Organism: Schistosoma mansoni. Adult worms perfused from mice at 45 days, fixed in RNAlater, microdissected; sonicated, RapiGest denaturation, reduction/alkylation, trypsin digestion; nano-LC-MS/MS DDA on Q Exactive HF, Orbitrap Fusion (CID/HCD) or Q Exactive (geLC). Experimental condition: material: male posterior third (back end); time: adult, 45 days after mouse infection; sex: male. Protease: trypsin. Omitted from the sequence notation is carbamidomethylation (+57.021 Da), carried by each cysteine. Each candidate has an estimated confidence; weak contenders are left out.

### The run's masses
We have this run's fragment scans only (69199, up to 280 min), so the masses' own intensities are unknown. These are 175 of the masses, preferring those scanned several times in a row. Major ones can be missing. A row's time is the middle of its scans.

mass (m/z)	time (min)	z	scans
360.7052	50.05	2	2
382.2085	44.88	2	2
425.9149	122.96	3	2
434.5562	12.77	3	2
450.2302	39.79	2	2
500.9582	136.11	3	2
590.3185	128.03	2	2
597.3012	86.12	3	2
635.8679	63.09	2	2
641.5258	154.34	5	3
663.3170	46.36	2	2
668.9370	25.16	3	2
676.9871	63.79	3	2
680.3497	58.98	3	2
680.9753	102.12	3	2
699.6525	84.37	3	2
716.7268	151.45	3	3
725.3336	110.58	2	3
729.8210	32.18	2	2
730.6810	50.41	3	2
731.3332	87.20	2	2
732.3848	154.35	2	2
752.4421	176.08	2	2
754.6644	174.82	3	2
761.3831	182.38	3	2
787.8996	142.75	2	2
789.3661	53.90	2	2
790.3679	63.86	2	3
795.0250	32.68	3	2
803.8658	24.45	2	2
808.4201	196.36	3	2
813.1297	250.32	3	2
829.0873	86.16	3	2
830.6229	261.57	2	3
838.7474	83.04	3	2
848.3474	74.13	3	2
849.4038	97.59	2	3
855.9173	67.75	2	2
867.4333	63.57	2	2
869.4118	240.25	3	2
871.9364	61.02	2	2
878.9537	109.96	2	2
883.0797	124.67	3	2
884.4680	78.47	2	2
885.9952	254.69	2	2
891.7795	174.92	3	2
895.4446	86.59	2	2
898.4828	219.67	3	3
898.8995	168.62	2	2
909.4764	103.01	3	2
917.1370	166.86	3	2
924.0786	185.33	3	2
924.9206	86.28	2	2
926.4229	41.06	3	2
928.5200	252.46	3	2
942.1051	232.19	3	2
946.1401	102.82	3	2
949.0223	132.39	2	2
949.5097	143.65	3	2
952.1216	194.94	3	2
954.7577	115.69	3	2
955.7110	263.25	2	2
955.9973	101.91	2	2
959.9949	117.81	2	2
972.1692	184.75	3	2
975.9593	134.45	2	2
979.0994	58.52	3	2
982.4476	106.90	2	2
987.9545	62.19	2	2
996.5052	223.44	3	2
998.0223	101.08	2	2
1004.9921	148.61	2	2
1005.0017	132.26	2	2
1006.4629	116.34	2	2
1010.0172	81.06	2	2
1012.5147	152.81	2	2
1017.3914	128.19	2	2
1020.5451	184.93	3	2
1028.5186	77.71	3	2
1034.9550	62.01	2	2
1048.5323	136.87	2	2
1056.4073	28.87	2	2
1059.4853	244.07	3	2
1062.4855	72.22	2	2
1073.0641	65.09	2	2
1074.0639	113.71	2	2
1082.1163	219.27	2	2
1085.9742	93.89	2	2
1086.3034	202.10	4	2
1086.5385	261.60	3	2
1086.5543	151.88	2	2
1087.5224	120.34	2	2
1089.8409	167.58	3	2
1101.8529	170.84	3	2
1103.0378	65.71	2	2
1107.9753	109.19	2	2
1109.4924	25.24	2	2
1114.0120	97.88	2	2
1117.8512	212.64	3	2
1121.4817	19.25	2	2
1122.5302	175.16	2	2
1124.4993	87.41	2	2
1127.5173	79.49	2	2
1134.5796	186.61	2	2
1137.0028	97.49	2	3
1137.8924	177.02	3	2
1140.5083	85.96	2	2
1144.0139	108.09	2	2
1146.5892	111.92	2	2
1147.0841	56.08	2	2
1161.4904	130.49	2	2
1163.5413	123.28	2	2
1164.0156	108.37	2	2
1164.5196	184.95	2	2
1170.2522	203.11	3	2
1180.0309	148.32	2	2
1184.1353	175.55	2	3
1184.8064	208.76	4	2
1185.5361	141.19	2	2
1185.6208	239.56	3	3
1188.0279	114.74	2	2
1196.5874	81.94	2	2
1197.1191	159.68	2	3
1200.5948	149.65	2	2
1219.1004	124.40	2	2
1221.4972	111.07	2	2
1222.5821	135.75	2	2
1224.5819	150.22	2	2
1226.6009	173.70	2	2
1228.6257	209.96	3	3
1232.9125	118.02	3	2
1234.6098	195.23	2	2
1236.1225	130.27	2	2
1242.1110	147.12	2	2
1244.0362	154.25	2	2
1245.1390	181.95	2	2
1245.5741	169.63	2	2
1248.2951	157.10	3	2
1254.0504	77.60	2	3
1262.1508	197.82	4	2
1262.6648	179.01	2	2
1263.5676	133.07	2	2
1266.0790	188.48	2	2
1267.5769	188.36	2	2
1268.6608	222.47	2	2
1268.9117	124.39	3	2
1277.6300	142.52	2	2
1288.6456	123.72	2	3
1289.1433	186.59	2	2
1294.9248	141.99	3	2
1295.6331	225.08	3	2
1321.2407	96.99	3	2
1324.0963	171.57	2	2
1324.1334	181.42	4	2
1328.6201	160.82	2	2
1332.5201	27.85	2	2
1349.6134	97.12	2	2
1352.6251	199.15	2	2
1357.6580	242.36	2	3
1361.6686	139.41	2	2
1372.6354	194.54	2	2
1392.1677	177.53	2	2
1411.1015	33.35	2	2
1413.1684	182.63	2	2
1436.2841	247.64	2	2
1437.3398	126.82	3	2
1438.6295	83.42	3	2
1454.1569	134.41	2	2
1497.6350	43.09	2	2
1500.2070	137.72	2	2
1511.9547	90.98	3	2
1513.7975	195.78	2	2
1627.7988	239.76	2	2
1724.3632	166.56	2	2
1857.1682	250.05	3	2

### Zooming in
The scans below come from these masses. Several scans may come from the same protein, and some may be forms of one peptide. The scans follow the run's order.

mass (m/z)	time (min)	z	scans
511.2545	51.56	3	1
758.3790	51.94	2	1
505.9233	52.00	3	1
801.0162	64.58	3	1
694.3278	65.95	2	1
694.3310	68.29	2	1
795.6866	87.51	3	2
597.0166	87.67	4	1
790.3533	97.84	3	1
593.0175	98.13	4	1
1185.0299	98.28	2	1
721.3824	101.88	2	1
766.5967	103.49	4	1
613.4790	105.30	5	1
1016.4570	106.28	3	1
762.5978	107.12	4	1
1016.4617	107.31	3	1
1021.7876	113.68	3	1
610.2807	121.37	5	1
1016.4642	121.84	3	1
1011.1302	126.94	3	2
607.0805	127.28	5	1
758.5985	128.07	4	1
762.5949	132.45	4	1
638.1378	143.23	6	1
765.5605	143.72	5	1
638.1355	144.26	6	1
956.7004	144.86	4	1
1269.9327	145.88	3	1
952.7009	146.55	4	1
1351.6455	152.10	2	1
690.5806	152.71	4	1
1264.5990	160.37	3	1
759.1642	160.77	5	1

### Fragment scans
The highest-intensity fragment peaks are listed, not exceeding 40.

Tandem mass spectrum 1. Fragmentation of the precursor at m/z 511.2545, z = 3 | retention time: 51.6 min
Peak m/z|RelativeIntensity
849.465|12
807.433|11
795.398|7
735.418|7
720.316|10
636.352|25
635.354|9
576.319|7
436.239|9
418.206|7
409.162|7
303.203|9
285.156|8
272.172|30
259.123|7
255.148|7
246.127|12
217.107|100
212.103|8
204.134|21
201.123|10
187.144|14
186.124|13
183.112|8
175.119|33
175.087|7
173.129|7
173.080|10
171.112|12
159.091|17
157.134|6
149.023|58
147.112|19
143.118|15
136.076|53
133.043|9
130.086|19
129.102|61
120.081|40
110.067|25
Possible identities:
- KYNP(+15.99)NWHCIVGK (0.30)
- KYNPNW(+15.99)HCIVGK (0.05)
Too few site-determining ions to place the modification firmly.
Source protein: Probable dynein light chain (Q94748), if the peptide is right
Fragment ions (first sequence): 129.102 -> y1-H2O, 136.076 -> Y immonium, 204.134 -> y2, 130.086 -> y1-NH3, 147.112 -> y1, 159.091 -> W immonium, 186.124 -> y2-H2O, 133.043 -> C(cam) immonium, 303.203 -> y3, 576.319 -> y5

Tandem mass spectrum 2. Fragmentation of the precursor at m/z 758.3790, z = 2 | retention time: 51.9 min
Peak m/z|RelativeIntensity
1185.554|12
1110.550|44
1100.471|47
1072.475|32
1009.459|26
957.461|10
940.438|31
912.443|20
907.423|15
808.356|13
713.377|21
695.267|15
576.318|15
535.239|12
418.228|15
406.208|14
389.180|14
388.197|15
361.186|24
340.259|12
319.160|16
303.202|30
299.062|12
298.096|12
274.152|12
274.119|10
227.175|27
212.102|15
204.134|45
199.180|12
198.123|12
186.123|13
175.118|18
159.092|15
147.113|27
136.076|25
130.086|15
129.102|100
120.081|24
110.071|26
Possible identities:
- KYNPNWHCIVGK (0.99)
Source protein: Probable dynein light chain (Q94748)
Fragment ions: 129.102 -> y1-H2O, 1100.471 -> b8, 204.134 -> y2, 1110.550 -> y9, 1072.475 -> a8, 940.438 -> b7, 303.202 -> y3, 147.113 -> y1, 110.071 -> H immonium, 136.076 -> Y immonium, 713.377 -> y6, 912.443 -> a7, 212.102 -> internal NP, 130.086 -> y1-NH3, 388.197 -> b3-H2O, 159.092 -> W immonium, 695.267 -> internal PNWHC, 576.318 -> y5, 389.180 -> b3-NH3, 406.208 -> b3, 808.356 -> internal PNWHCI, 186.123 -> y2-H2O, 274.152 -> b2-H2O, 535.239 -> internal PNWH, 298.096 -> internal HC, 274.119 -> internal CI

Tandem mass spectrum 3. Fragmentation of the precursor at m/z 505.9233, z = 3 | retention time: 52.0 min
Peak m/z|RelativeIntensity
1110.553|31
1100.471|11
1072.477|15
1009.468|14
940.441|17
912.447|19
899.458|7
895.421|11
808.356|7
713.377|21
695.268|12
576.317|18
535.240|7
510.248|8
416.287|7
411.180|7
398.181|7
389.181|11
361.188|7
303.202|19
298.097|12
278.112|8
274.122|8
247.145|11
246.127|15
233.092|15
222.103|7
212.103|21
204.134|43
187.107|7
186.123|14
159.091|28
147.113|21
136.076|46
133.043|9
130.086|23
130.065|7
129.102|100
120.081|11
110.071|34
Same neutral mass as scan 2, at another charge and at about the same time. The peaks in common include that scan's b7, b8, y1, y2, y3, y5, y6 and y9.
Possible identities:
- KYNPNWHCIVGK (0.99)
Source protein: Probable dynein light chain (Q94748)
Fragment ions: 129.102 -> y1-H2O, 136.076 -> Y immonium, 204.134 -> y2, 110.071 -> H immonium, 1110.553 -> y9, 159.091 -> W immonium, 130.086 -> y1-NH3, 147.113 -> y1, 212.103 -> internal NP, 713.377 -> y6, 912.447 -> a7, 303.202 -> y3, 576.317 -> y5, 940.441 -> b7, 246.127 -> internal CI-CO, 1072.477 -> a8, 186.123 -> y2-H2O, 298.097 -> internal HC, 695.268 -> internal PNWHC, 1100.471 -> b8, 389.181 -> b3-NH3, 133.043 -> C(cam) immonium, 278.112 -> internal YN, 274.122 -> internal CI, 510.248 -> internal HCIV, 899.458 -> y7, 808.356 -> internal PNWHCI, 535.240 -> internal PNWH, 411.180 -> internal HCI, 398.181 -> internal PNW, 187.107 -> y2-NH3, 416.287 -> y4

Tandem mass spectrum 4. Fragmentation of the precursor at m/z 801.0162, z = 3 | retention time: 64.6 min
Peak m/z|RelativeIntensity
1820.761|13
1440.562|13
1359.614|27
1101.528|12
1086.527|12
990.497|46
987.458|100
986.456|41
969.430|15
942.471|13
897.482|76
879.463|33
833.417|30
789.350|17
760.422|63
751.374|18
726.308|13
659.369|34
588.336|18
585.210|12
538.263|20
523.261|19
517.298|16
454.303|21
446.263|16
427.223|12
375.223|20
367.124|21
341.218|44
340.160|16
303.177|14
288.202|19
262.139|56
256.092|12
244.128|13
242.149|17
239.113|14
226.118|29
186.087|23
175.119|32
Possible identities:
- NADM(+15.99)HEDM(+15.99)QETAVHTAAAALDK (0.90)
Source protein: Probable dynein light chain (Q94748)
Fragment ions: 897.482 -> y9, 760.422 -> y8, 262.139 -> y2, 659.369 -> y7, 879.463 -> y9-H2O, 186.087 -> b2, 375.223 -> y3, 588.336 -> y6, 517.298 -> y5, 446.263 -> y4, 244.128 -> y2-H2O, 1440.562 -> b13-CH4SO, 1820.761 -> b17-CH4SO, 585.210 -> b5

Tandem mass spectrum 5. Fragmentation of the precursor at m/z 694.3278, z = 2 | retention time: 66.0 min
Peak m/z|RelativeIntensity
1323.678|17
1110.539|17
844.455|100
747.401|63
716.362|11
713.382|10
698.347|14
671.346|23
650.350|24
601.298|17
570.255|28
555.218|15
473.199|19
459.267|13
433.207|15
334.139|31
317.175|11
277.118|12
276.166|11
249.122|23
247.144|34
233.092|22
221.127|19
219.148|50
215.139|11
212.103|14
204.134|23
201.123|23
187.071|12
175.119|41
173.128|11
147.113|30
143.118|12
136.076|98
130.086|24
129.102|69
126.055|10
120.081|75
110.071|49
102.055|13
Relative to scan 2, the neutral mass is about 128.10 Da lighter. Recurring here: scan 2's y1, y2, y6 and y9.
Possible identities:
- YNPNWHCIVGK (0.90)
Source protein: Probable dynein light chain (Q94748)
Fragment ions: 136.076 -> Y immonium, 129.102 -> y1-H2O, 110.071 -> H immonium, 147.113 -> y1, 130.086 -> y1-NH3, 204.134 -> y2, 1110.539 -> y9, 713.382 -> y6

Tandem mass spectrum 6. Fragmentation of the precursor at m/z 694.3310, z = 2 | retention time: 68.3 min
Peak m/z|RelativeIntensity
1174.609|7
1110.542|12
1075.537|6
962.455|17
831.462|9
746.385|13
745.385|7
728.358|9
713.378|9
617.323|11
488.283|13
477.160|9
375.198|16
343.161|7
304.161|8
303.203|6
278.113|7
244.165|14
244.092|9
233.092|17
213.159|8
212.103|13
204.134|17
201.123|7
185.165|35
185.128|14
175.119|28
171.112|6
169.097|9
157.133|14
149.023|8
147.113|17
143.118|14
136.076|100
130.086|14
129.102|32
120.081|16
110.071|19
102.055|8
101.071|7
Same precursor as scan 5, but 2 min later. Recurring here: that scan's y1, y2, y6 and y9.
Possible identities:
- YNPNWHCIVGK (0.99)
Source protein: Probable dynein light chain (Q94748)
Fragment ions: 136.076 -> Y immonium, 129.102 -> y1-H2O, 110.071 -> H immonium, 147.113 -> y1, 204.134 -> y2, 130.086 -> y1-NH3, 1110.542 -> y9, 713.378 -> y6, 278.113 -> b2, 303.203 -> y3
Likely co-fragmented peptide: QSYDM(+15.99)QELAER [z=2] - 175.119 -> y1, 304.161 -> y2, 375.198 -> y3, 488.283 -> y4, 617.323 -> y5, 745.385 -> y6

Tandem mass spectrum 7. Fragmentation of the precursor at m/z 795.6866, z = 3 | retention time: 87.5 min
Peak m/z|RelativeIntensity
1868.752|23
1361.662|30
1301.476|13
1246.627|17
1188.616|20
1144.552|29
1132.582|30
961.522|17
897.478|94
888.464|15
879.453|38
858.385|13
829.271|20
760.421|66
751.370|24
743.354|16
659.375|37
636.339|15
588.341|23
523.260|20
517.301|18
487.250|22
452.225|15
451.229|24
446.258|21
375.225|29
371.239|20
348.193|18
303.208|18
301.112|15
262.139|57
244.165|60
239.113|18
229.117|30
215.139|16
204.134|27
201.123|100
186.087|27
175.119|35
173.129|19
Compared with scan 4, this peptide measures about 15.99 Da lighter. Recurring here: that scan's y2, y3, y4, y5, y6, y7, y8 and y9.
Possible identities:
- NADM(+15.99)HEDMQETAVHTAAAALDK (0.85)
- NADMHEDM(+15.99)QETAVHTAAAALDK (0.15)
Too few site-determining ions to place the modification firmly.
Source protein: Probable dynein light chain (Q94748)
Fragment ions (first sequence): 201.123 -> internal LD-CO, 897.478 -> y9, 760.421 -> y8, 262.139 -> y2, 879.453 -> y9-H2O, 659.375 -> y7, 229.117 -> internal LD, 375.225 -> y3, 186.087 -> b2, 1868.752 -> b17, 588.341 -> y6, 446.258 -> y4, 829.271 -> b7, 239.113 -> internal HT, 517.301 -> y5, 301.112 -> b3

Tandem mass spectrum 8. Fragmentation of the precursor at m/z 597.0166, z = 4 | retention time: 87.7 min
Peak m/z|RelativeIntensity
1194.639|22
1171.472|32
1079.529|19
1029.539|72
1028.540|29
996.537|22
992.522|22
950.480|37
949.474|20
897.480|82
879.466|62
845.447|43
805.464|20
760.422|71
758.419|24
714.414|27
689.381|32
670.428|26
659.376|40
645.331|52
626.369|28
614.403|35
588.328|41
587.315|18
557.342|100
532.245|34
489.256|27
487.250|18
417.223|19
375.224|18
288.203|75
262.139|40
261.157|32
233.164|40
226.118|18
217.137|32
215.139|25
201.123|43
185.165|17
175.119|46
The same neutral mass as scan 7, in a different charge state and at about the same time. A modification may sit on another residue here, which would move the fragments between the two sites. Shared peaks include scan 7's y2, y3, y6, y7, y8 and y9.
Possible identities:
- NADMHEDM(+15.99)QETAVHTAAAALDK (0.55)
- NADM(+15.99)HEDMQETAVHTAAAALDK (0.35)
Too few site-determining ions to place the modification firmly.
Source protein: Probable dynein light chain (Q94748)
Fragment ions (first sequence): 897.480 -> y9, 760.422 -> y8, 879.466 -> y9-H2O, 588.328 -> y6, 262.139 -> y2, 659.376 -> y7, 996.537 -> y10, 375.224 -> y3

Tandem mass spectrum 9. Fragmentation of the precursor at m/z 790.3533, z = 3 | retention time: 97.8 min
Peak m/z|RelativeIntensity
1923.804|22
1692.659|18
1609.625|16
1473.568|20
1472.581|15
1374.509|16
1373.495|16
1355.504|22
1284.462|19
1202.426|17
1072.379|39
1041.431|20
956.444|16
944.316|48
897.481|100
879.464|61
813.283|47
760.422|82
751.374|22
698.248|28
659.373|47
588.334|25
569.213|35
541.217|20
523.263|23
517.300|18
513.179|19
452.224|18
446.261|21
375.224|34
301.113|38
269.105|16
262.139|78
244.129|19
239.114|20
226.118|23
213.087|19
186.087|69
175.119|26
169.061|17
Against scan 7, the neutral mass is about 16.00 Da lighter. The peaks in common include that scan's y2, y3, y4, y5, y6, y7, y8 and y9. Moved by the same mass: scan 7's b7 to 813.283.
Possible identities:
- NADMHEDMQETAVHTAAAALDK (0.98)
Source protein: Probable dynein light chain (Q94748)
Fragment ions: 897.481 -> y9, 760.422 -> y8, 262.139 -> y2, 186.087 -> b2, 879.464 -> y9-H2O, 944.316 -> b8, 659.373 -> y7, 813.283 -> b7, 1072.379 -> b9, 301.113 -> b3, 569.213 -> b5, 375.224 -> y3, 698.248 -> b6, 588.334 -> y6, 1355.504 -> b12-H2O, 1923.804 -> b18, 446.261 -> y4, 541.217 -> a5, 239.114 -> internal HT, 1284.462 -> b11-H2O, 513.179 -> internal DMHE, 244.129 -> y2-H2O, 517.300 -> y5, 1692.659 -> b15-H2O, 169.061 -> b2-NH3, 1374.509 -> b12 isotope, 1373.495 -> b12, 1609.625 -> b14, 269.105 -> internal MH, 1472.581 -> b13

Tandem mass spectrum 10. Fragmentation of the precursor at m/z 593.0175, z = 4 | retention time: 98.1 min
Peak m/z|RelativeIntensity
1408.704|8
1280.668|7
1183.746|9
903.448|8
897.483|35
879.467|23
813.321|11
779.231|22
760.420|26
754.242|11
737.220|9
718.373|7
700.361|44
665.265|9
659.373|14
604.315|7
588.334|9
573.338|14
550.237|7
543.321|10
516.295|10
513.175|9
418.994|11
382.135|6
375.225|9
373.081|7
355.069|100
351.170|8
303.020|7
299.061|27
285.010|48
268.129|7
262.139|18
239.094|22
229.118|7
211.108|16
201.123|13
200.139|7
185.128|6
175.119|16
Same neutral mass as scan 9, in a different charge state and at about the same time. The peaks in common include scan 9's y2, y3, y6, y7, y8 and y9.
Possible identities:
- NADMHEDMQETAVHTAAAALDK (0.90)
Source protein: Probable dynein light chain (Q94748)
Fragment ions: 897.483 -> y9, 760.420 -> y8, 879.467 -> y9-H2O, 262.139 -> y2, 659.373 -> y7, 588.334 -> y6, 375.225 -> y3, 513.175 -> internal DMHE, 1408.704 -> y14-NH3, 1280.668 -> y13-NH3, 382.135 -> internal HED

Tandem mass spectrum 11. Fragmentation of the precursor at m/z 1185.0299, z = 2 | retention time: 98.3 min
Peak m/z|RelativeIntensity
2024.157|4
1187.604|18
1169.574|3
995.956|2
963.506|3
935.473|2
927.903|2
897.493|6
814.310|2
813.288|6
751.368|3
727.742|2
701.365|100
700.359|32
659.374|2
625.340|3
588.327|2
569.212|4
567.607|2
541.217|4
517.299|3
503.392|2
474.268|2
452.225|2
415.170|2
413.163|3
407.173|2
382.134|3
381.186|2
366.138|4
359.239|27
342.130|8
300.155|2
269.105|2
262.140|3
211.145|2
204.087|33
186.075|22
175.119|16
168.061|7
The same neutral mass as scan 10, at another charge and at about the same time. Shared peaks include that scan's y2, y6, y7 and y9.
Possible identities:
- NADMHEDMQETAVHTAAAALDK (0.90)
Source protein: Probable dynein light chain (Q94748)
Fragment ions: 897.493 -> y9, 813.288 -> b7, 569.212 -> b5, 541.217 -> a5, 262.140 -> y2, 517.299 -> y5, 588.327 -> y6, 659.374 -> y7

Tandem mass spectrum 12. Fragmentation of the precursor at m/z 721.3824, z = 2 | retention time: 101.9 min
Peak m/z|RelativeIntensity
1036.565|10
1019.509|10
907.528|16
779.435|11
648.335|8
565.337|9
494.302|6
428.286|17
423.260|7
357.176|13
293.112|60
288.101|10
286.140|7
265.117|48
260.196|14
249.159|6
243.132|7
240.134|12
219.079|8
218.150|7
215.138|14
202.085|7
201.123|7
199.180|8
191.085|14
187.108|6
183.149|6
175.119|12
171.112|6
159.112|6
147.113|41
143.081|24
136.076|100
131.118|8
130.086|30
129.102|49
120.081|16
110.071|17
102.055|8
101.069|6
Possible identities:
- YEIEKDVAAYIK (0.99)
Source protein: Probable dynein light chain (Q94748)
Fragment ions: 136.076 -> Y immonium, 293.112 -> b2, 129.102 -> y1-H2O, 265.117 -> a2, 147.113 -> y1, 130.086 -> y1-NH3, 143.081 -> internal AA, 907.528 -> y8, 260.196 -> y2, 357.176 -> internal DVAA, 779.435 -> y7, 1019.509 -> b9, 1036.565 -> y9, 565.337 -> y5, 102.055 -> E immonium, 648.335 -> b11²⁺, 423.260 -> y3, 286.140 -> internal DVA, 494.302 -> y4, 171.112 -> internal VA

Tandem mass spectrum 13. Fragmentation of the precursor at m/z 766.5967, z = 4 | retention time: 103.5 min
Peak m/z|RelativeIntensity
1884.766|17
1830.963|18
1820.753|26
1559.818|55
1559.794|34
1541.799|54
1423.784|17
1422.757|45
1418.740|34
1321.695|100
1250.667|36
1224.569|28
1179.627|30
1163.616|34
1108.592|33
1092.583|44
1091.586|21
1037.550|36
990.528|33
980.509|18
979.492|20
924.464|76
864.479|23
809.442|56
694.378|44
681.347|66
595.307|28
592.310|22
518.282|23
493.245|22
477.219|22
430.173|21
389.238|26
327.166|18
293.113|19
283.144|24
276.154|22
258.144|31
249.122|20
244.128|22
Relative to scan 4, this peptide measures about 662.33 Da heavier. Moved by the same mass: that scan's y2 to 924.464 (y7 here), y3 to 1037.550 (y8 here), y4 to 1108.592 (y9 here), y5 to 1179.627 (y10 here), y6 to 1250.667 (y11 here).
Possible identities:
- NADM(+15.99)HEDM(+15.99)QETAVHTAAAALDKYEIEK (0.99)
Source protein: Probable dynein light chain (Q94748)
Fragment ions: 1321.695 -> y12, 924.464 -> y7, 681.347 -> y5, 809.442 -> y6, 1559.818 -> y14, 1541.799 -> y14-H2O, 1422.757 -> y13, 1250.667 -> y11, 1037.550 -> y8, 1108.592 -> y9, 258.144 -> y2-H2O, 1179.627 -> y10, 1820.753 -> b17-CH4SO, 389.238 -> y3, 518.282 -> y4, 276.154 -> y2, 244.128 -> internal DK, 293.113 -> b5²⁺, 1830.963 -> y17, 980.509 -> y18²⁺, 1884.766 -> b17
Likely co-fragmented peptide: LPSAATGDLIVCSVK [z=2] - 493.245 -> y4, 592.310 -> y5, 990.528 -> y9, 1091.586 -> y10

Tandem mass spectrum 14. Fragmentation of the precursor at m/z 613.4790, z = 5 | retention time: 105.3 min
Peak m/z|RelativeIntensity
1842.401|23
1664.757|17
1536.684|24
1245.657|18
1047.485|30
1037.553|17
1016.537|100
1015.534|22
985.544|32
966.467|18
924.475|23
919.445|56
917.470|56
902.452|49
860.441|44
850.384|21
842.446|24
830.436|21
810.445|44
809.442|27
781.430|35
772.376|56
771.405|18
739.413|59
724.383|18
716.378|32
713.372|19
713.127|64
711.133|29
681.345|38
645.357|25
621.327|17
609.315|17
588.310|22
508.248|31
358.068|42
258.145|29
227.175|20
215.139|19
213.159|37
Same neutral mass as scan 13, at another charge, but 2 min later. Shared peaks include that scan's y5, y6, y7 and y8.
Possible identities:
- NADM(+15.99)HEDM(+15.99)QETAVHTAAAALDKYEIEK (0.60)
Source protein: Probable dynein light chain (Q94748), if the peptide is right
Fragment ions: 681.345 -> y5, 258.145 -> y2-H2O, 809.442 -> y6, 924.475 -> y7, 771.405 -> y14-H2O²⁺, 1037.553 -> y8

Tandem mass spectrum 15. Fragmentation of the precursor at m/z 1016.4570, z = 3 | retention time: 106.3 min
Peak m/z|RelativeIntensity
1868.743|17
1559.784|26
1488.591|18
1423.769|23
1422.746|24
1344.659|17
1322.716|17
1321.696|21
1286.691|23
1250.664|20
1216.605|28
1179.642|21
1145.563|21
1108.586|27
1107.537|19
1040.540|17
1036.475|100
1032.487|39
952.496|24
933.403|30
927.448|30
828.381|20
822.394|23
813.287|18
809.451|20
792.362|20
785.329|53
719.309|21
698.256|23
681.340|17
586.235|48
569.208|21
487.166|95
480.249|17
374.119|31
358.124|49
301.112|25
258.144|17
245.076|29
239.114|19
Against scan 13, this peptide measures about 16.01 Da lighter. Recurring here: scan 13's y5, y6, y9, y10, y11, y12, y13 and y14. Moved by the same mass: scan 13's b17 to 1868.743.
Possible identities:
- NADMHEDM(+15.99)QETAVHTAAAALDKYEIEK (0.90)
Source protein: Probable dynein light chain (Q94748)
Fragment ions: 1108.586 -> y9, 1559.784 -> y14, 301.112 -> b3, 1422.746 -> y13, 698.256 -> b6, 569.208 -> b5, 1321.696 -> y12, 1179.642 -> y10, 809.451 -> y6, 1250.664 -> y11, 1488.591 -> b13, 813.287 -> b7, 681.340 -> y5, 1868.743 -> b17, 258.144 -> y2-H2O

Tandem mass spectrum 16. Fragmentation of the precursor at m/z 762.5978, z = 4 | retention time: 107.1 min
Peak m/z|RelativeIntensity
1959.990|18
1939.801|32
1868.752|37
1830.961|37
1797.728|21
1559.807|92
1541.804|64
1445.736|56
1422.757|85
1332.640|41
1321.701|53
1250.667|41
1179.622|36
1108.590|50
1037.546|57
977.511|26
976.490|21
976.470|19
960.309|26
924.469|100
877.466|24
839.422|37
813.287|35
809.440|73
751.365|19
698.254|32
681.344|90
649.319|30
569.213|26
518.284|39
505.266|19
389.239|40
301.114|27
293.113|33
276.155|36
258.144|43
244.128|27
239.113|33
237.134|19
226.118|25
The same neutral mass as scan 15, at another charge. Shared peaks include scan 15's y5, y6, y9, y10, y11, y12, y13 and y14.
Possible identities:
- NADMHEDM(+15.99)QETAVHTAAAALDKYEIEK (0.99)
Source protein: Probable dynein light chain (Q94748)
Fragment ions: 924.469 -> y7, 1559.807 -> y14, 681.344 -> y5, 1422.757 -> y13, 809.440 -> y6, 1541.804 -> y14-H2O, 1037.546 -> y8, 1321.701 -> y12, 1108.590 -> y9, 258.144 -> y2-H2O, 1250.667 -> y11, 389.239 -> y3, 518.284 -> y4, 1830.961 -> y17, 1868.752 -> b17, 1179.622 -> y10, 276.155 -> y2, 813.287 -> b7, 293.113 -> internal YE, 239.113 -> internal HT, 698.254 -> b6, 1939.801 -> b18, 301.114 -> b3, 244.128 -> internal DK, 960.309 -> b8, 569.213 -> b5, 1797.728 -> b16, 237.134 -> internal VH, 1959.990 -> y18

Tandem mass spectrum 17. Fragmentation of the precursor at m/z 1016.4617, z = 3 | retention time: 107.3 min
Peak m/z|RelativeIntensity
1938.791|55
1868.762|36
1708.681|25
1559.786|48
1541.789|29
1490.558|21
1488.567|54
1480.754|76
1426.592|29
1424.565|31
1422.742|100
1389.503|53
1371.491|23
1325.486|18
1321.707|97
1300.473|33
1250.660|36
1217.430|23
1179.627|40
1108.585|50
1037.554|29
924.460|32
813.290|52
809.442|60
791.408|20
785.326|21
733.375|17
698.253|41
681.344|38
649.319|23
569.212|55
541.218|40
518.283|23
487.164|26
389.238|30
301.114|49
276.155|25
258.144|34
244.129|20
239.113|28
The same neutral mass as scan 16, in a different charge state and at about the same time. Recurring here: scan 16's y7, y8, y9, y10, y11, y12, y13 and y14.
Possible identities:
- NADMHEDM(+15.99)QETAVHTAAAALDKYEIEK (0.99)
Source protein: Probable dynein light chain (Q94748)
Fragment ions: 1422.742 -> y13, 1321.707 -> y12, 809.442 -> y6, 569.212 -> b5, 1488.567 -> b13, 1389.503 -> b12, 813.290 -> b7, 1108.585 -> y9, 301.114 -> b3, 1559.786 -> y14, 698.253 -> b6, 1179.627 -> y10, 541.218 -> a5, 681.344 -> y5, 1868.762 -> b17, 1250.660 -> y11, 258.144 -> y2-H2O, 1300.473 -> b11-H2O, 924.460 -> y7, 1424.565 -> b13-CH4SO, 389.238 -> y3, 1037.554 -> y8, 1541.789 -> y14-H2O, 239.113 -> internal HT, 276.155 -> y2, 1708.681 -> b15-H2O, 1217.430 -> b10, 1371.491 -> b12-H2O, 518.283 -> y4, 244.129 -> internal DK

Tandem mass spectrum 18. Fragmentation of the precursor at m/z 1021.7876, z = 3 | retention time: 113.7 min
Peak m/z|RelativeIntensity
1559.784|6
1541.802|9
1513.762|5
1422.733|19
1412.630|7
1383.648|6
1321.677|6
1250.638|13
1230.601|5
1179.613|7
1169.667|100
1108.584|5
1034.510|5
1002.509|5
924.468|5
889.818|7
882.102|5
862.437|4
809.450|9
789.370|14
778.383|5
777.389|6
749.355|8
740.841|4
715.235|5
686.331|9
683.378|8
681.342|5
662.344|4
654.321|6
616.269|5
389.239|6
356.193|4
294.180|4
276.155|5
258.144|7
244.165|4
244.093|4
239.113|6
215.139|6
The same neutral mass as scan 13, in a different charge state, but 10 min later. Shared peaks include scan 13's y5, y6, y7, y9, y10, y12, y13 and y14.
Possible identities:
- NADM(+15.99)HEDM(+15.99)QETAVHTAAAALDKYEIEK (0.90)
Source protein: Probable dynein light chain (Q94748)
Fragment ions: 1422.733 -> y13, 1250.638 -> y11, 809.450 -> y6, 1541.802 -> y14-H2O, 258.144 -> y2-H2O, 1179.613 -> y10, 1321.677 -> y12, 389.239 -> y3, 1559.784 -> y14, 276.155 -> y2, 924.468 -> y7, 681.342 -> y5, 1108.584 -> y9

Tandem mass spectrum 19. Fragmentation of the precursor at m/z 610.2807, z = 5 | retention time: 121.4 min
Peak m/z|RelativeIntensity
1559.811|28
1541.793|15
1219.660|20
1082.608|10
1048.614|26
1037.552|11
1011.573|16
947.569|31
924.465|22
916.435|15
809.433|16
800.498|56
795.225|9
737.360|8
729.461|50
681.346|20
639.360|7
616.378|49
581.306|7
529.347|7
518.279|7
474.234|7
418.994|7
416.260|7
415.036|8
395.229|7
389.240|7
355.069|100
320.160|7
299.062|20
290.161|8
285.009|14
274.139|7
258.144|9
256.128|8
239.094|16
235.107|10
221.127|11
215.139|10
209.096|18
Same neutral mass as scan 17, in a different charge state, but 14 min later. The peaks in common include scan 17's y3, y4, y5, y6, y7, y8 and y14.
Possible identities:
- NADMHEDM(+15.99)QETAVHTAAAALDKYEIEK (0.55)
- NADM(+15.99)HEDMQETAVHTAAAALDKYEIEK (0.35)
Too few site-determining ions to place the modification firmly.
Source protein: Probable dynein light chain (Q94748)
Fragment ions (first sequence): 1559.811 -> y14, 924.465 -> y7, 681.346 -> y5, 809.433 -> y6, 1541.793 -> y14-H2O, 916.435 -> y24³⁺, 1037.552 -> y8, 258.144 -> y2-H2O, 581.306 -> y10-H2O²⁺, 518.279 -> y4, 389.240 -> y3

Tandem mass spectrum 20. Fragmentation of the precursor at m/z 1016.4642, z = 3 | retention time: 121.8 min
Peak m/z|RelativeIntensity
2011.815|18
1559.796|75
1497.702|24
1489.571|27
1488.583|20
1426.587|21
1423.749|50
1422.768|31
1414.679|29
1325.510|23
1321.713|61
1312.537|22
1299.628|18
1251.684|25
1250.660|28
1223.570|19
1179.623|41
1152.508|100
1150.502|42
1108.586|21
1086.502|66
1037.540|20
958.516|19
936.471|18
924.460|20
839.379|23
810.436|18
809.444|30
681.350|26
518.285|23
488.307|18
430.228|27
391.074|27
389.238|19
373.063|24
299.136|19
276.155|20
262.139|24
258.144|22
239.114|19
Possible identities:
- NADMHEDM(+15.99)QETAVHTAAAALDKYEIEK (0.50)
- NADM(+15.99)HEDMQETAVHTAAAALDKYEIEK (0.50)
Too few site-determining ions to place the modification firmly.
Source protein: Probable dynein light chain (Q94748)
Fragment ions (first sequence): 1559.796 -> y14, 1321.713 -> y12, 1179.623 -> y10, 1422.768 -> y13, 809.444 -> y6, 1250.660 -> y11, 681.350 -> y5, 518.285 -> y4, 1325.510 -> b12-CH4SO, 258.144 -> y2-H2O, 1108.586 -> y9, 1488.583 -> b13, 276.155 -> y2, 1037.540 -> y8, 924.460 -> y7, 389.238 -> y3, 239.114 -> internal HT, 1299.628 -> y23-H2O²⁺

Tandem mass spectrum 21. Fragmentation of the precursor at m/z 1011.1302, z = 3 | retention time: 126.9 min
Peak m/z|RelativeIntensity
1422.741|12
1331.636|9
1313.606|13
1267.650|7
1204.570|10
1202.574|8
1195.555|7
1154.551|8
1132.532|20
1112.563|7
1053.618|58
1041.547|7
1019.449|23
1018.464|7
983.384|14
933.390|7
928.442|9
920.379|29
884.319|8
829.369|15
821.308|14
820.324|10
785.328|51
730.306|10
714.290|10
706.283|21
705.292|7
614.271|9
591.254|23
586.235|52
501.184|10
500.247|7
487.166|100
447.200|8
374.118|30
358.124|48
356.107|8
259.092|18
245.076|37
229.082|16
Possible identities:
- NADMHEDMQETAVHTAAAALDKYEIEK (0.60)
Source protein: Probable dynein light chain (Q94748), if the peptide is right
Fragment ions: 1422.741 -> y13

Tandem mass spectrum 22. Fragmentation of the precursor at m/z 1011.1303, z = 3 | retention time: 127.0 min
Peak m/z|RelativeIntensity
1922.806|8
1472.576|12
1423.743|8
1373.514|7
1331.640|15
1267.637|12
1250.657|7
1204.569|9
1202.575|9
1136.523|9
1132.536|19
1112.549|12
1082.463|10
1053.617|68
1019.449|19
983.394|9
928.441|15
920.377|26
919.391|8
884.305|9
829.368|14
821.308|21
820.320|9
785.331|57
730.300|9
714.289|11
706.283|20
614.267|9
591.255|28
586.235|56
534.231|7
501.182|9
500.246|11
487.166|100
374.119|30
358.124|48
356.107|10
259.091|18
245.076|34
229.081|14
Relative to scan 17, the neutral mass is about 15.99 Da lighter. Recurring here: scan 17's y11. Shifted by that mass: scan 17's b12 to 1373.514, b13 to 1472.576.
Possible identities:
- NADMHEDMQETAVHTAAAALDKYEIEK (0.60)
Source protein: Probable dynein light chain (Q94748), if the peptide is right
Fragment ions: 1472.576 -> b13, 1250.657 -> y11, 1373.514 -> b12

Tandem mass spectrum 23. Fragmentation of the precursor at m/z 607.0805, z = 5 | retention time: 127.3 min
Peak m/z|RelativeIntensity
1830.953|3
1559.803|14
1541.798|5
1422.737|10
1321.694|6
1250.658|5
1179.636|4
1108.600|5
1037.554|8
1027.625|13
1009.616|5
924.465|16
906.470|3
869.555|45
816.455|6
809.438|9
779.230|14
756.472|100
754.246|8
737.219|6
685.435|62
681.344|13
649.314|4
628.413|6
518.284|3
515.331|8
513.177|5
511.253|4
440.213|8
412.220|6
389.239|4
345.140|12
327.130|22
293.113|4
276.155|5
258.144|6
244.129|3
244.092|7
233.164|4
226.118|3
Against scan 15, this peptide measures about 15.98 Da lighter. The peaks in common include that scan's y5, y6, y9, y10, y11, y12, y13 and y14.
Possible identities:
- NADMHEDMQETAVHTAAAALDKYEIEK (0.99)
Source protein: Probable dynein light chain (Q94748)
Fragment ions: 924.465 -> y7, 1559.803 -> y14, 681.344 -> y5, 1422.737 -> y13, 809.438 -> y6, 1037.554 -> y8, 258.144 -> y2-H2O, 1321.694 -> y12, 513.177 -> internal DMHE, 1108.600 -> y9, 1250.658 -> y11, 1541.798 -> y14-H2O, 276.155 -> y2, 389.239 -> y3, 1179.636 -> y10, 518.284 -> y4, 244.129 -> internal TAA, 226.118 -> internal TAA-H2O, 1830.953 -> y17
Likely co-fragmented peptide: DAGTIAGLNILR [z=2] - 244.092 -> b3, 345.140 -> b4, 515.331 -> y4, 628.413 -> y5, 685.435 -> y6, 756.472 -> y7, 869.555 -> y8, 1027.625 -> y10

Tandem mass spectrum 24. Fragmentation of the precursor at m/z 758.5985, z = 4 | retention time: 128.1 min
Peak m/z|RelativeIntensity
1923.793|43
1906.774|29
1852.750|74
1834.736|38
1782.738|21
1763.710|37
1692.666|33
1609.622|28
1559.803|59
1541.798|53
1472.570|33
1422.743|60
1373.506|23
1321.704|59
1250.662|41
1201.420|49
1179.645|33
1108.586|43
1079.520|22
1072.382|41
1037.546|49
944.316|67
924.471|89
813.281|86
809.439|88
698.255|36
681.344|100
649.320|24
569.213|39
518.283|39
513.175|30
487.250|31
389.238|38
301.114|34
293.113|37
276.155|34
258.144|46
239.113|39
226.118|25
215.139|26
The same neutral mass as scan 23, at another charge. The peaks in common include that scan's y6, y7, y8, y9, y11, y12, y13 and y14.
Possible identities:
- NADMHEDMQETAVHTAAAALDKYEIEK (0.99)
Source protein: Probable dynein light chain (Q94748)
Fragment ions: 681.344 -> y5, 924.471 -> y7, 809.439 -> y6, 813.281 -> b7, 1852.750 -> b17, 944.316 -> b8, 1422.743 -> y13, 1321.704 -> y12, 1559.803 -> y14, 1541.798 -> y14-H2O, 1201.420 -> b10, 1037.546 -> y8, 258.144 -> y2-H2O, 1923.793 -> b18, 1108.586 -> y9, 1072.382 -> b9, 1250.662 -> y11, 569.213 -> b5, 239.113 -> internal HT, 518.283 -> y4, 389.238 -> y3, 1834.736 -> b17-H2O, 1763.710 -> b16-H2O, 293.113 -> internal YE, 698.255 -> b6, 301.114 -> b3, 276.155 -> y2, 1692.666 -> b15-H2O, 1472.570 -> b13, 513.175 -> internal DMHE, 1906.774 -> b18-NH3, 1609.622 -> b14, 1373.506 -> b12

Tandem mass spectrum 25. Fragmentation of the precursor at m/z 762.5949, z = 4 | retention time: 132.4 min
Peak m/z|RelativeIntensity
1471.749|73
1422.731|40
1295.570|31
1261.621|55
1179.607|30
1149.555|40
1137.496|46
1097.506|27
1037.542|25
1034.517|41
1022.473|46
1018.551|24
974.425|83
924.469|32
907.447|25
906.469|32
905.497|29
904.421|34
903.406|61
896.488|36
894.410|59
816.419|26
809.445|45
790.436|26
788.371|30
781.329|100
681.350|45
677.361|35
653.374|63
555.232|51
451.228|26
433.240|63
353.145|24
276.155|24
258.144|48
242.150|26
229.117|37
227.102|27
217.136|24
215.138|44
Same neutral mass as scan 15, at another charge, but 26 min later. The peaks in common include scan 15's y5, y6 and y13.
Possible identities:
- NADMHEDM(+15.99)QETAVHTAAAALDKYEIEK (0.60)
- NADM(+15.99)HEDMQETAVHTAAAALDKYEIEK (0.25)
Too few site-determining ions to place the modification firmly.
Source protein: Probable dynein light chain (Q94748)
Fragment ions (first sequence): 258.144 -> y2-H2O, 681.350 -> y5, 809.445 -> y6, 1422.731 -> y13, 924.469 -> y7, 906.469 -> y7-H2O, 1179.607 -> y10, 1037.542 -> y8, 907.447 -> y7-NH3, 276.155 -> y2
Likely co-fragmented peptide: SLHGCPELQLDEDLMISAQK [z=3] - 433.240 -> y4, 555.232 -> b5, 677.361 -> y6, 781.329 -> b7, 894.410 -> b8, 1022.473 -> b9, 1034.517 -> y9

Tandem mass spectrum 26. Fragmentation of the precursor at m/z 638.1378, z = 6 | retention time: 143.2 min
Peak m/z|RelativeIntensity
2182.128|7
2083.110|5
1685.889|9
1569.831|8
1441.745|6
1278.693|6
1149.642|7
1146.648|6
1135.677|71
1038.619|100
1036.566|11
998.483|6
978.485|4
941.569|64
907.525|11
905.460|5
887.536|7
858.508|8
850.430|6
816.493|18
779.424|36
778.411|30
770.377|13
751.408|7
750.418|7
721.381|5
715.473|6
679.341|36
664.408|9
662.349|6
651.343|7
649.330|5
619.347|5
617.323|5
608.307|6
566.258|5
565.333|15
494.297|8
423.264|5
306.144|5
Compared with scan 13, this peptide measures about 760.43 Da heavier. Moved by the same mass: scan 13's y2 to 1036.566 (y9 here), y3 to 1149.642 (y10 here), y4 to 1278.693 (y11 here), y5 to 1441.745 (y12 here).
Possible identities:
- NADM(+15.99)HEDM(+15.99)QETAVHTAAAALDKYEIEKDVAAYIK (0.90)
Source protein: Probable dynein light chain (Q94748)
Fragment ions: 779.424 -> y7, 565.333 -> y5, 907.525 -> y8, 1036.566 -> y9, 664.408 -> y6, 1569.831 -> y13, 494.297 -> y4, 1149.642 -> y10, 1278.693 -> y11, 1441.745 -> y12, 306.144 -> internal AAY, 721.381 -> y12²⁺, 423.264 -> y3

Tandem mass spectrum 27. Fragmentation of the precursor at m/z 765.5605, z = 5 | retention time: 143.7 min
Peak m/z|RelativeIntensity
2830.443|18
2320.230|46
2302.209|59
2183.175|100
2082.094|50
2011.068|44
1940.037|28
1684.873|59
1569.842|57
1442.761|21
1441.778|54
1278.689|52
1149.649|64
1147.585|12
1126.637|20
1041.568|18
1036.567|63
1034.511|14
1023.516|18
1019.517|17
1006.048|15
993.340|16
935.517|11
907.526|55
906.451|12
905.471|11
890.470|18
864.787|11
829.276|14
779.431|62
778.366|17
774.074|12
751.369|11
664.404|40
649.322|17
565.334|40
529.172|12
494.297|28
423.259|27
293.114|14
Same neutral mass as scan 26, in a different charge state and at about the same time. The peaks in common include scan 26's y5, y6, y7, y8, y9, y10, y11 and y13.
Possible identities:
- NADM(+15.99)HEDM(+15.99)QETAVHTAAAALDKYEIEKDVAAYIK (0.99)
Source protein: Probable dynein light chain (Q94748)
Fragment ions: 2183.175 -> y20, 1149.649 -> y10, 1036.567 -> y9, 779.431 -> y7, 1684.873 -> y14, 2302.209 -> y21-H2O, 1569.842 -> y13, 907.526 -> y8, 1441.778 -> y12, 1278.689 -> y11, 2082.094 -> y19, 2320.230 -> y21, 2011.068 -> y18, 664.404 -> y6, 565.334 -> y5, 494.297 -> y4, 1940.037 -> y17, 423.259 -> y3, 1041.568 -> y19²⁺, 2830.443 -> y26-H2O, 890.470 -> y15-H2O²⁺, 1006.048 -> y18²⁺, 829.276 -> b7, 293.114 -> b5²⁺, 774.074 -> y21³⁺, 529.172 -> internal DM(+15.99)HE

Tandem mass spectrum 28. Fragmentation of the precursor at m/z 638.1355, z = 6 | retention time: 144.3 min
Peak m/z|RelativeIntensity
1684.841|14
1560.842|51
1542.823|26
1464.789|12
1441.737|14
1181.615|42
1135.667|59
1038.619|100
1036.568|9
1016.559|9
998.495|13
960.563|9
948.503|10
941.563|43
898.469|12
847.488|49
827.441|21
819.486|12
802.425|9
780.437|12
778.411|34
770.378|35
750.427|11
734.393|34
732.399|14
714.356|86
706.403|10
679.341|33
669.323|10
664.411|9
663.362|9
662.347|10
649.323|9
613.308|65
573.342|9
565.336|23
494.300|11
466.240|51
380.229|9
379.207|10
Same neutral mass as scan 27, in a different charge state. Recurring here: that scan's y4, y5, y6 and y9.
Possible identities:
- NADM(+15.99)HEDM(+15.99)QETAVHTAAAALDKYEIEKDVAAYIK (0.60)
Source protein: Probable dynein light chain (Q94748), if the peptide is right
Fragment ions: 565.336 -> y5, 1441.737 -> y12, 494.300 -> y4, 664.411 -> y6, 1036.568 -> y9

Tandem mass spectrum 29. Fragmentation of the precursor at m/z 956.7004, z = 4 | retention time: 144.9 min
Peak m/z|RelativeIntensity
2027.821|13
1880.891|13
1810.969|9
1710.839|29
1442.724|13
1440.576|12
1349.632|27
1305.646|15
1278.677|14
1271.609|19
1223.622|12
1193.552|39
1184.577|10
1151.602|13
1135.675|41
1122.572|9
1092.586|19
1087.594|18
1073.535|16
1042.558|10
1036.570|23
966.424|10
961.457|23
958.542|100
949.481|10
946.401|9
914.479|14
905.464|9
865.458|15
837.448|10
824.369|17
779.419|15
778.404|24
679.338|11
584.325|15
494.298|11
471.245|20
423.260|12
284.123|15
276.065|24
Same neutral mass as scan 27, in a different charge state. Recurring here: scan 27's y3, y4, y7, y9 and y11.
Possible identities:
- NADM(+15.99)HEDM(+15.99)QETAVHTAAAALDKYEIEKDVAAYIK (0.60)
Source protein: Probable dynein light chain (Q94748), if the peptide is right
Fragment ions: 1036.570 -> y9, 779.419 -> y7, 1278.677 -> y11, 1151.602 -> y21-H2O²⁺, 1440.576 -> b13-CH4SO, 423.260 -> y3, 494.298 -> y4

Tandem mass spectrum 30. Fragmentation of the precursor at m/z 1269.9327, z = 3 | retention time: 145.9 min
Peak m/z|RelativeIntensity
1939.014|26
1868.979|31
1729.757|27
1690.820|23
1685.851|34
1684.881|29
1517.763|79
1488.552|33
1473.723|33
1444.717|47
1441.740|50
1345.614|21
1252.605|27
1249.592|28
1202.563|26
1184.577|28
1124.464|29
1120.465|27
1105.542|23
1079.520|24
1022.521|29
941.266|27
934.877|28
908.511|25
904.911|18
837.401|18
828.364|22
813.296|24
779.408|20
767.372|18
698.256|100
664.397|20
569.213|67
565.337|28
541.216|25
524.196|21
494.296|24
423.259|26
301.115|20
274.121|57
Relative to scan 27, the neutral mass is about 15.99 Da lighter. Shared peaks include scan 27's y3, y4, y5, y6 and y14. Moved by the same mass: scan 27's b7 to 813.296.
Possible identities:
- NADMHEDM(+15.99)QETAVHTAAAALDKYEIEKDVAAYIK (0.90)
Source protein: Probable dynein light chain (Q94748)
Fragment ions: 698.256 -> b6, 569.213 -> b5, 1441.740 -> y12, 1488.552 -> b13, 1868.979 -> y16, 1684.881 -> y14, 565.337 -> y5, 934.877 -> b17²⁺, 423.259 -> y3, 541.216 -> a5, 494.296 -> y4, 813.296 -> b7, 301.115 -> b3, 664.397 -> y6

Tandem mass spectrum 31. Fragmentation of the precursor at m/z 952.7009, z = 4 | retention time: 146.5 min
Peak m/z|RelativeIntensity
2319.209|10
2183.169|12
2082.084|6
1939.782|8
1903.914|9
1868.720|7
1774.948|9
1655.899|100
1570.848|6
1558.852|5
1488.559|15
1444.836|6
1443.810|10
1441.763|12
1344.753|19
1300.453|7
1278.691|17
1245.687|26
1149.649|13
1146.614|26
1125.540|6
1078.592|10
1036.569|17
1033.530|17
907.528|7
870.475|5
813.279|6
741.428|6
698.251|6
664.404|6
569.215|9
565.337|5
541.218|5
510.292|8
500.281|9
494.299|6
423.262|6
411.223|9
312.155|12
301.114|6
Same neutral mass as scan 30, in a different charge state. Recurring here: scan 30's b6, b7, b13, y3, y4, y5, y6 and y12.
Possible identities:
- NADMHEDM(+15.99)QETAVHTAAAALDKYEIEKDVAAYIK (0.98)
Source protein: Probable dynein light chain (Q94748)
Fragment ions: 1245.687 -> y23²⁺, 1278.691 -> y11, 1036.569 -> y9, 1488.559 -> b13, 1149.649 -> y10, 1441.763 -> y12, 2183.169 -> y20, 569.215 -> b5, 1939.782 -> b18, 907.528 -> y8, 1868.720 -> b17, 1300.453 -> b11-H2O, 664.404 -> y6, 2082.084 -> y19, 698.251 -> b6, 813.279 -> b7, 301.114 -> b3, 423.262 -> y3, 494.299 -> y4, 565.337 -> y5, 541.218 -> a5

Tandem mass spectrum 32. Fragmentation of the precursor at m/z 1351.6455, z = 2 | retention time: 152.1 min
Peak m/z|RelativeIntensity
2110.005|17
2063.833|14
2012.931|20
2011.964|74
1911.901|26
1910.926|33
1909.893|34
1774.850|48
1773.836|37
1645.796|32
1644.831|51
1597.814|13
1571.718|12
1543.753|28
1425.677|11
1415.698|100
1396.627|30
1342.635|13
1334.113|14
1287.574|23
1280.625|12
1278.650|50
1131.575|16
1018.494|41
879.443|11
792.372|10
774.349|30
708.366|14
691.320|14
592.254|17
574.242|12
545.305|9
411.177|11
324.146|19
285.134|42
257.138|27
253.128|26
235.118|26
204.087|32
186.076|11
Possible identities:
- HFGSYVTHETQHFIYFYLQER (0.99)
Source protein: Probable dynein light chain (Q94748)
Fragment ions: 1415.698 -> y10, 2011.964 -> y15, 1644.831 -> y12, 1278.650 -> y9, 1774.850 -> y13 isotope, 285.134 -> b2, 1018.494 -> y7, 1773.836 -> y13, 1910.926 -> y14, 774.349 -> b7-H2O, 1543.753 -> y11, 257.138 -> a2, 1287.574 -> b11, 324.146 -> b3-H2O, 592.254 -> b5, 1131.575 -> y8, 691.320 -> b6, 708.366 -> y5, 1342.635 -> p-H2O²⁺, 1571.718 -> b13, 574.242 -> b5-H2O, 411.177 -> b4-H2O, 792.372 -> b7, 545.305 -> y4

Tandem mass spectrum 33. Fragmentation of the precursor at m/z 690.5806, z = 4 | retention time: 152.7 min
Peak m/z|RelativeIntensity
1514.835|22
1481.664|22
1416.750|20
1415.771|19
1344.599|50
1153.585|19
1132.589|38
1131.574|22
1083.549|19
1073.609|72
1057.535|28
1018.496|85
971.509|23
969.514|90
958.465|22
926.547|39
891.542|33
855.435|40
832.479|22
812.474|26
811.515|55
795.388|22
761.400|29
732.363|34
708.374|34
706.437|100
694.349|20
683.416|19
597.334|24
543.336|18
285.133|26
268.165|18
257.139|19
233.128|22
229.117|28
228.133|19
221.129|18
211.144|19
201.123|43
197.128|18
Possible identities: unknown

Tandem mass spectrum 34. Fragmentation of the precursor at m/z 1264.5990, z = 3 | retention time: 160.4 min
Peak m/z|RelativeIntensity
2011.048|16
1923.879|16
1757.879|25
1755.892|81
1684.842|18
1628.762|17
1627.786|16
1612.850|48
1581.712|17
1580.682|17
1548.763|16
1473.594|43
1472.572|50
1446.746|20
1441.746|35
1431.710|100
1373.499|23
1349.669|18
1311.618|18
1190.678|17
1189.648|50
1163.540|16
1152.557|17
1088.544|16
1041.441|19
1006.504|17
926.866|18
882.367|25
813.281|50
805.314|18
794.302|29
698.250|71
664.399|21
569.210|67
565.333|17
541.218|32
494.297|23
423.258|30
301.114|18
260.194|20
Compared with scan 31, this peptide measures about 16.00 Da lighter. Recurring here: scan 31's b5, b6, b7, y3, y4, y5, y6 and y12. Shifted by that mass: scan 31's b13 to 1472.572.
Possible identities:
- NADMHEDMQETAVHTAAAALDKYEIEKDVAAYIK (0.90)
Source protein: Probable dynein light chain (Q94748)
Fragment ions: 698.250 -> b6, 569.210 -> b5, 1472.572 -> b13, 813.281 -> b7, 1441.746 -> y12, 541.218 -> a5, 423.258 -> y3, 882.367 -> b16-H2O²⁺, 1373.499 -> b12, 494.297 -> y4, 664.399 -> y6, 260.194 -> y2, 301.114 -> b3, 926.866 -> b17²⁺, 805.314 -> b14²⁺, 1684.842 -> y14, 565.333 -> y5, 2011.048 -> y18

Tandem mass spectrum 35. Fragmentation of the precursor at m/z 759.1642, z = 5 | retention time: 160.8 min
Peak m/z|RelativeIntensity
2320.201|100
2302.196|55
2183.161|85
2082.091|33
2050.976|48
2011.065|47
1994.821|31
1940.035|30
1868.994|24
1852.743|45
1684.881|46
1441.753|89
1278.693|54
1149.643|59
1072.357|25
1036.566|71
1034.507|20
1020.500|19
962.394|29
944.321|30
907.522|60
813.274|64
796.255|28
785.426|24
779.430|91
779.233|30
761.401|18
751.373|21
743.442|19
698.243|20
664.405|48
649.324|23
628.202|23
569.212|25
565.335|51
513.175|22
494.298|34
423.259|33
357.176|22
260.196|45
The same neutral mass as scan 34, at another charge and at about the same time. Shared peaks include scan 34's b7, y2, y3, y4, y5, y6, y12 and y18.
Possible identities:
- NADMHEDMQETAVHTAAAALDKYEIEKDVAAYIK (0.99)
Source protein: Probable dynein light chain (Q94748)
Fragment ions: 2320.201 -> y21, 779.430 -> y7, 1441.753 -> y12, 2183.161 -> y20, 1036.566 -> y9, 813.274 -> b7, 907.522 -> y8, 1149.643 -> y10, 2302.196 -> y21-H2O, 1278.693 -> y11, 565.335 -> y5, 664.405 -> y6, 2011.065 -> y18, 1684.881 -> y14, 260.196 -> y2, 1852.743 -> b17, 494.298 -> y4, 2082.091 -> y19, 423.259 -> y3, 1994.821 -> b19, 944.321 -> b8, 1940.035 -> y17, 962.394 -> b18²⁺, 796.255 -> b7-NH3, 569.212 -> b5, 785.426 -> y13²⁺, 1868.994 -> y16, 513.175 -> internal DMHE, 357.176 -> internal DVAA, 698.243 -> b6

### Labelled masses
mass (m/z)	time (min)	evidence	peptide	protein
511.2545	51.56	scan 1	KYNP(+15.99)NWHCIVGK (only a guess)	Probable dynein light chain (Q94748), if the peptide is right
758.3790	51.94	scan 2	KYNPNWHCIVGK	Probable dynein light chain (Q94748)
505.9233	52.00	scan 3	KYNPNWHCIVGK	Probable dynein light chain (Q94748)
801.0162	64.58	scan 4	NADM(+15.99)HEDM(+15.99)QETAVHTAAAALDK	Probable dynein light chain (Q94748)
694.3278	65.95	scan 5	YNPNWHCIVGK	Probable dynein light chain (Q94748)
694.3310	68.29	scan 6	YNPNWHCIVGK	Probable dynein light chain (Q94748)
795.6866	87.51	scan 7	NADM(+15.99)HEDMQETAVHTAAAALDK (site uncertain)	Probable dynein light chain (Q94748)
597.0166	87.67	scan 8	NADMHEDM(+15.99)QETAVHTAAAALDK (site uncertain)	Probable dynein light chain (Q94748)
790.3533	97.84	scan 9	NADMHEDMQETAVHTAAAALDK	Probable dynein light chain (Q94748)
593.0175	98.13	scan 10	NADMHEDMQETAVHTAAAALDK	Probable dynein light chain (Q94748)
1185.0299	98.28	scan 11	NADMHEDMQETAVHTAAAALDK	Probable dynein light chain (Q94748)
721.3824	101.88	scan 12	YEIEKDVAAYIK	Probable dynein light chain (Q94748)
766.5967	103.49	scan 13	NADM(+15.99)HEDM(+15.99)QETAVHTAAAALDKYEIEK	Probable dynein light chain (Q94748)
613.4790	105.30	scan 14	NADM(+15.99)HEDM(+15.99)QETAVHTAAAALDKYEIEK (uncertain)	Probable dynein light chain (Q94748), if the peptide is right
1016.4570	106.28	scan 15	NADMHEDM(+15.99)QETAVHTAAAALDKYEIEK	Probable dynein light chain (Q94748)
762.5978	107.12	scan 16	NADMHEDM(+15.99)QETAVHTAAAALDKYEIEK	Probable dynein light chain (Q94748)
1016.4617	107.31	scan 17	NADMHEDM(+15.99)QETAVHTAAAALDKYEIEK	Probable dynein light chain (Q94748)
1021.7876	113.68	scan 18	NADM(+15.99)HEDM(+15.99)QETAVHTAAAALDKYEIEK	Probable dynein light chain (Q94748)
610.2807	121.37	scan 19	NADMHEDM(+15.99)QETAVHTAAAALDKYEIEK (site uncertain)	Probable dynein light chain (Q94748)
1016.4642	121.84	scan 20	NADMHEDM(+15.99)QETAVHTAAAALDKYEIEK (site uncertain)	Probable dynein light chain (Q94748)
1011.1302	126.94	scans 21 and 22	NADMHEDMQETAVHTAAAALDKYEIEK (uncertain)	Probable dynein light chain (Q94748), if the peptide is right
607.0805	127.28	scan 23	NADMHEDMQETAVHTAAAALDKYEIEK	Probable dynein light chain (Q94748)
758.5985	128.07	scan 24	NADMHEDMQETAVHTAAAALDKYEIEK	Probable dynein light chain (Q94748)
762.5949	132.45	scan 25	NADMHEDM(+15.99)QETAVHTAAAALDKYEIEK (site uncertain)	Probable dynein light chain (Q94748)
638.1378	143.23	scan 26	NADM(+15.99)HEDM(+15.99)QETAVHTAAAALDKYEIEKDVAAYIK	Probable dynein light chain (Q94748)
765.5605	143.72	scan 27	NADM(+15.99)HEDM(+15.99)QETAVHTAAAALDKYEIEKDVAAYIK	Probable dynein light chain (Q94748)
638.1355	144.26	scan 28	NADM(+15.99)HEDM(+15.99)QETAVHTAAAALDKYEIEKDVAAYIK (uncertain)	Probable dynein light chain (Q94748), if the peptide is right
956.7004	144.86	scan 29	NADM(+15.99)HEDM(+15.99)QETAVHTAAAALDKYEIEKDVAAYIK (uncertain)	Probable dynein light chain (Q94748), if the peptide is right
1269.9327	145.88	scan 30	NADMHEDM(+15.99)QETAVHTAAAALDKYEIEKDVAAYIK	Probable dynein light chain (Q94748)
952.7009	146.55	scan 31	NADMHEDM(+15.99)QETAVHTAAAALDKYEIEKDVAAYIK	Probable dynein light chain (Q94748)
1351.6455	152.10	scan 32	HFGSYVTHETQHFIYFYLQER	Probable dynein light chain (Q94748)
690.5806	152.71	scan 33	not assigned	-
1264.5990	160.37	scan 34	NADMHEDMQETAVHTAAAALDKYEIEKDVAAYIK	Probable dynein light chain (Q94748)
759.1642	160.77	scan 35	NADMHEDMQETAVHTAAAALDKYEIEKDVAAYIK	Probable dynein light chain (Q94748)

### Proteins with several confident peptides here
- Scans 2, 3, 4, 5, 6, 7, 8, 9, 10, 11, 12, 13, 15, 16, 17, 18, 19, 20, 23, 24, 25, 26, 27, 30, 31, 32, 34 and 35: 7 peptides of Probable dynein light chain (Q94748). These scans cover residues 10-43 and 49-81 of its 89 residues. Scans 1, 14, 21, 22, 28 and 29 may belong here too.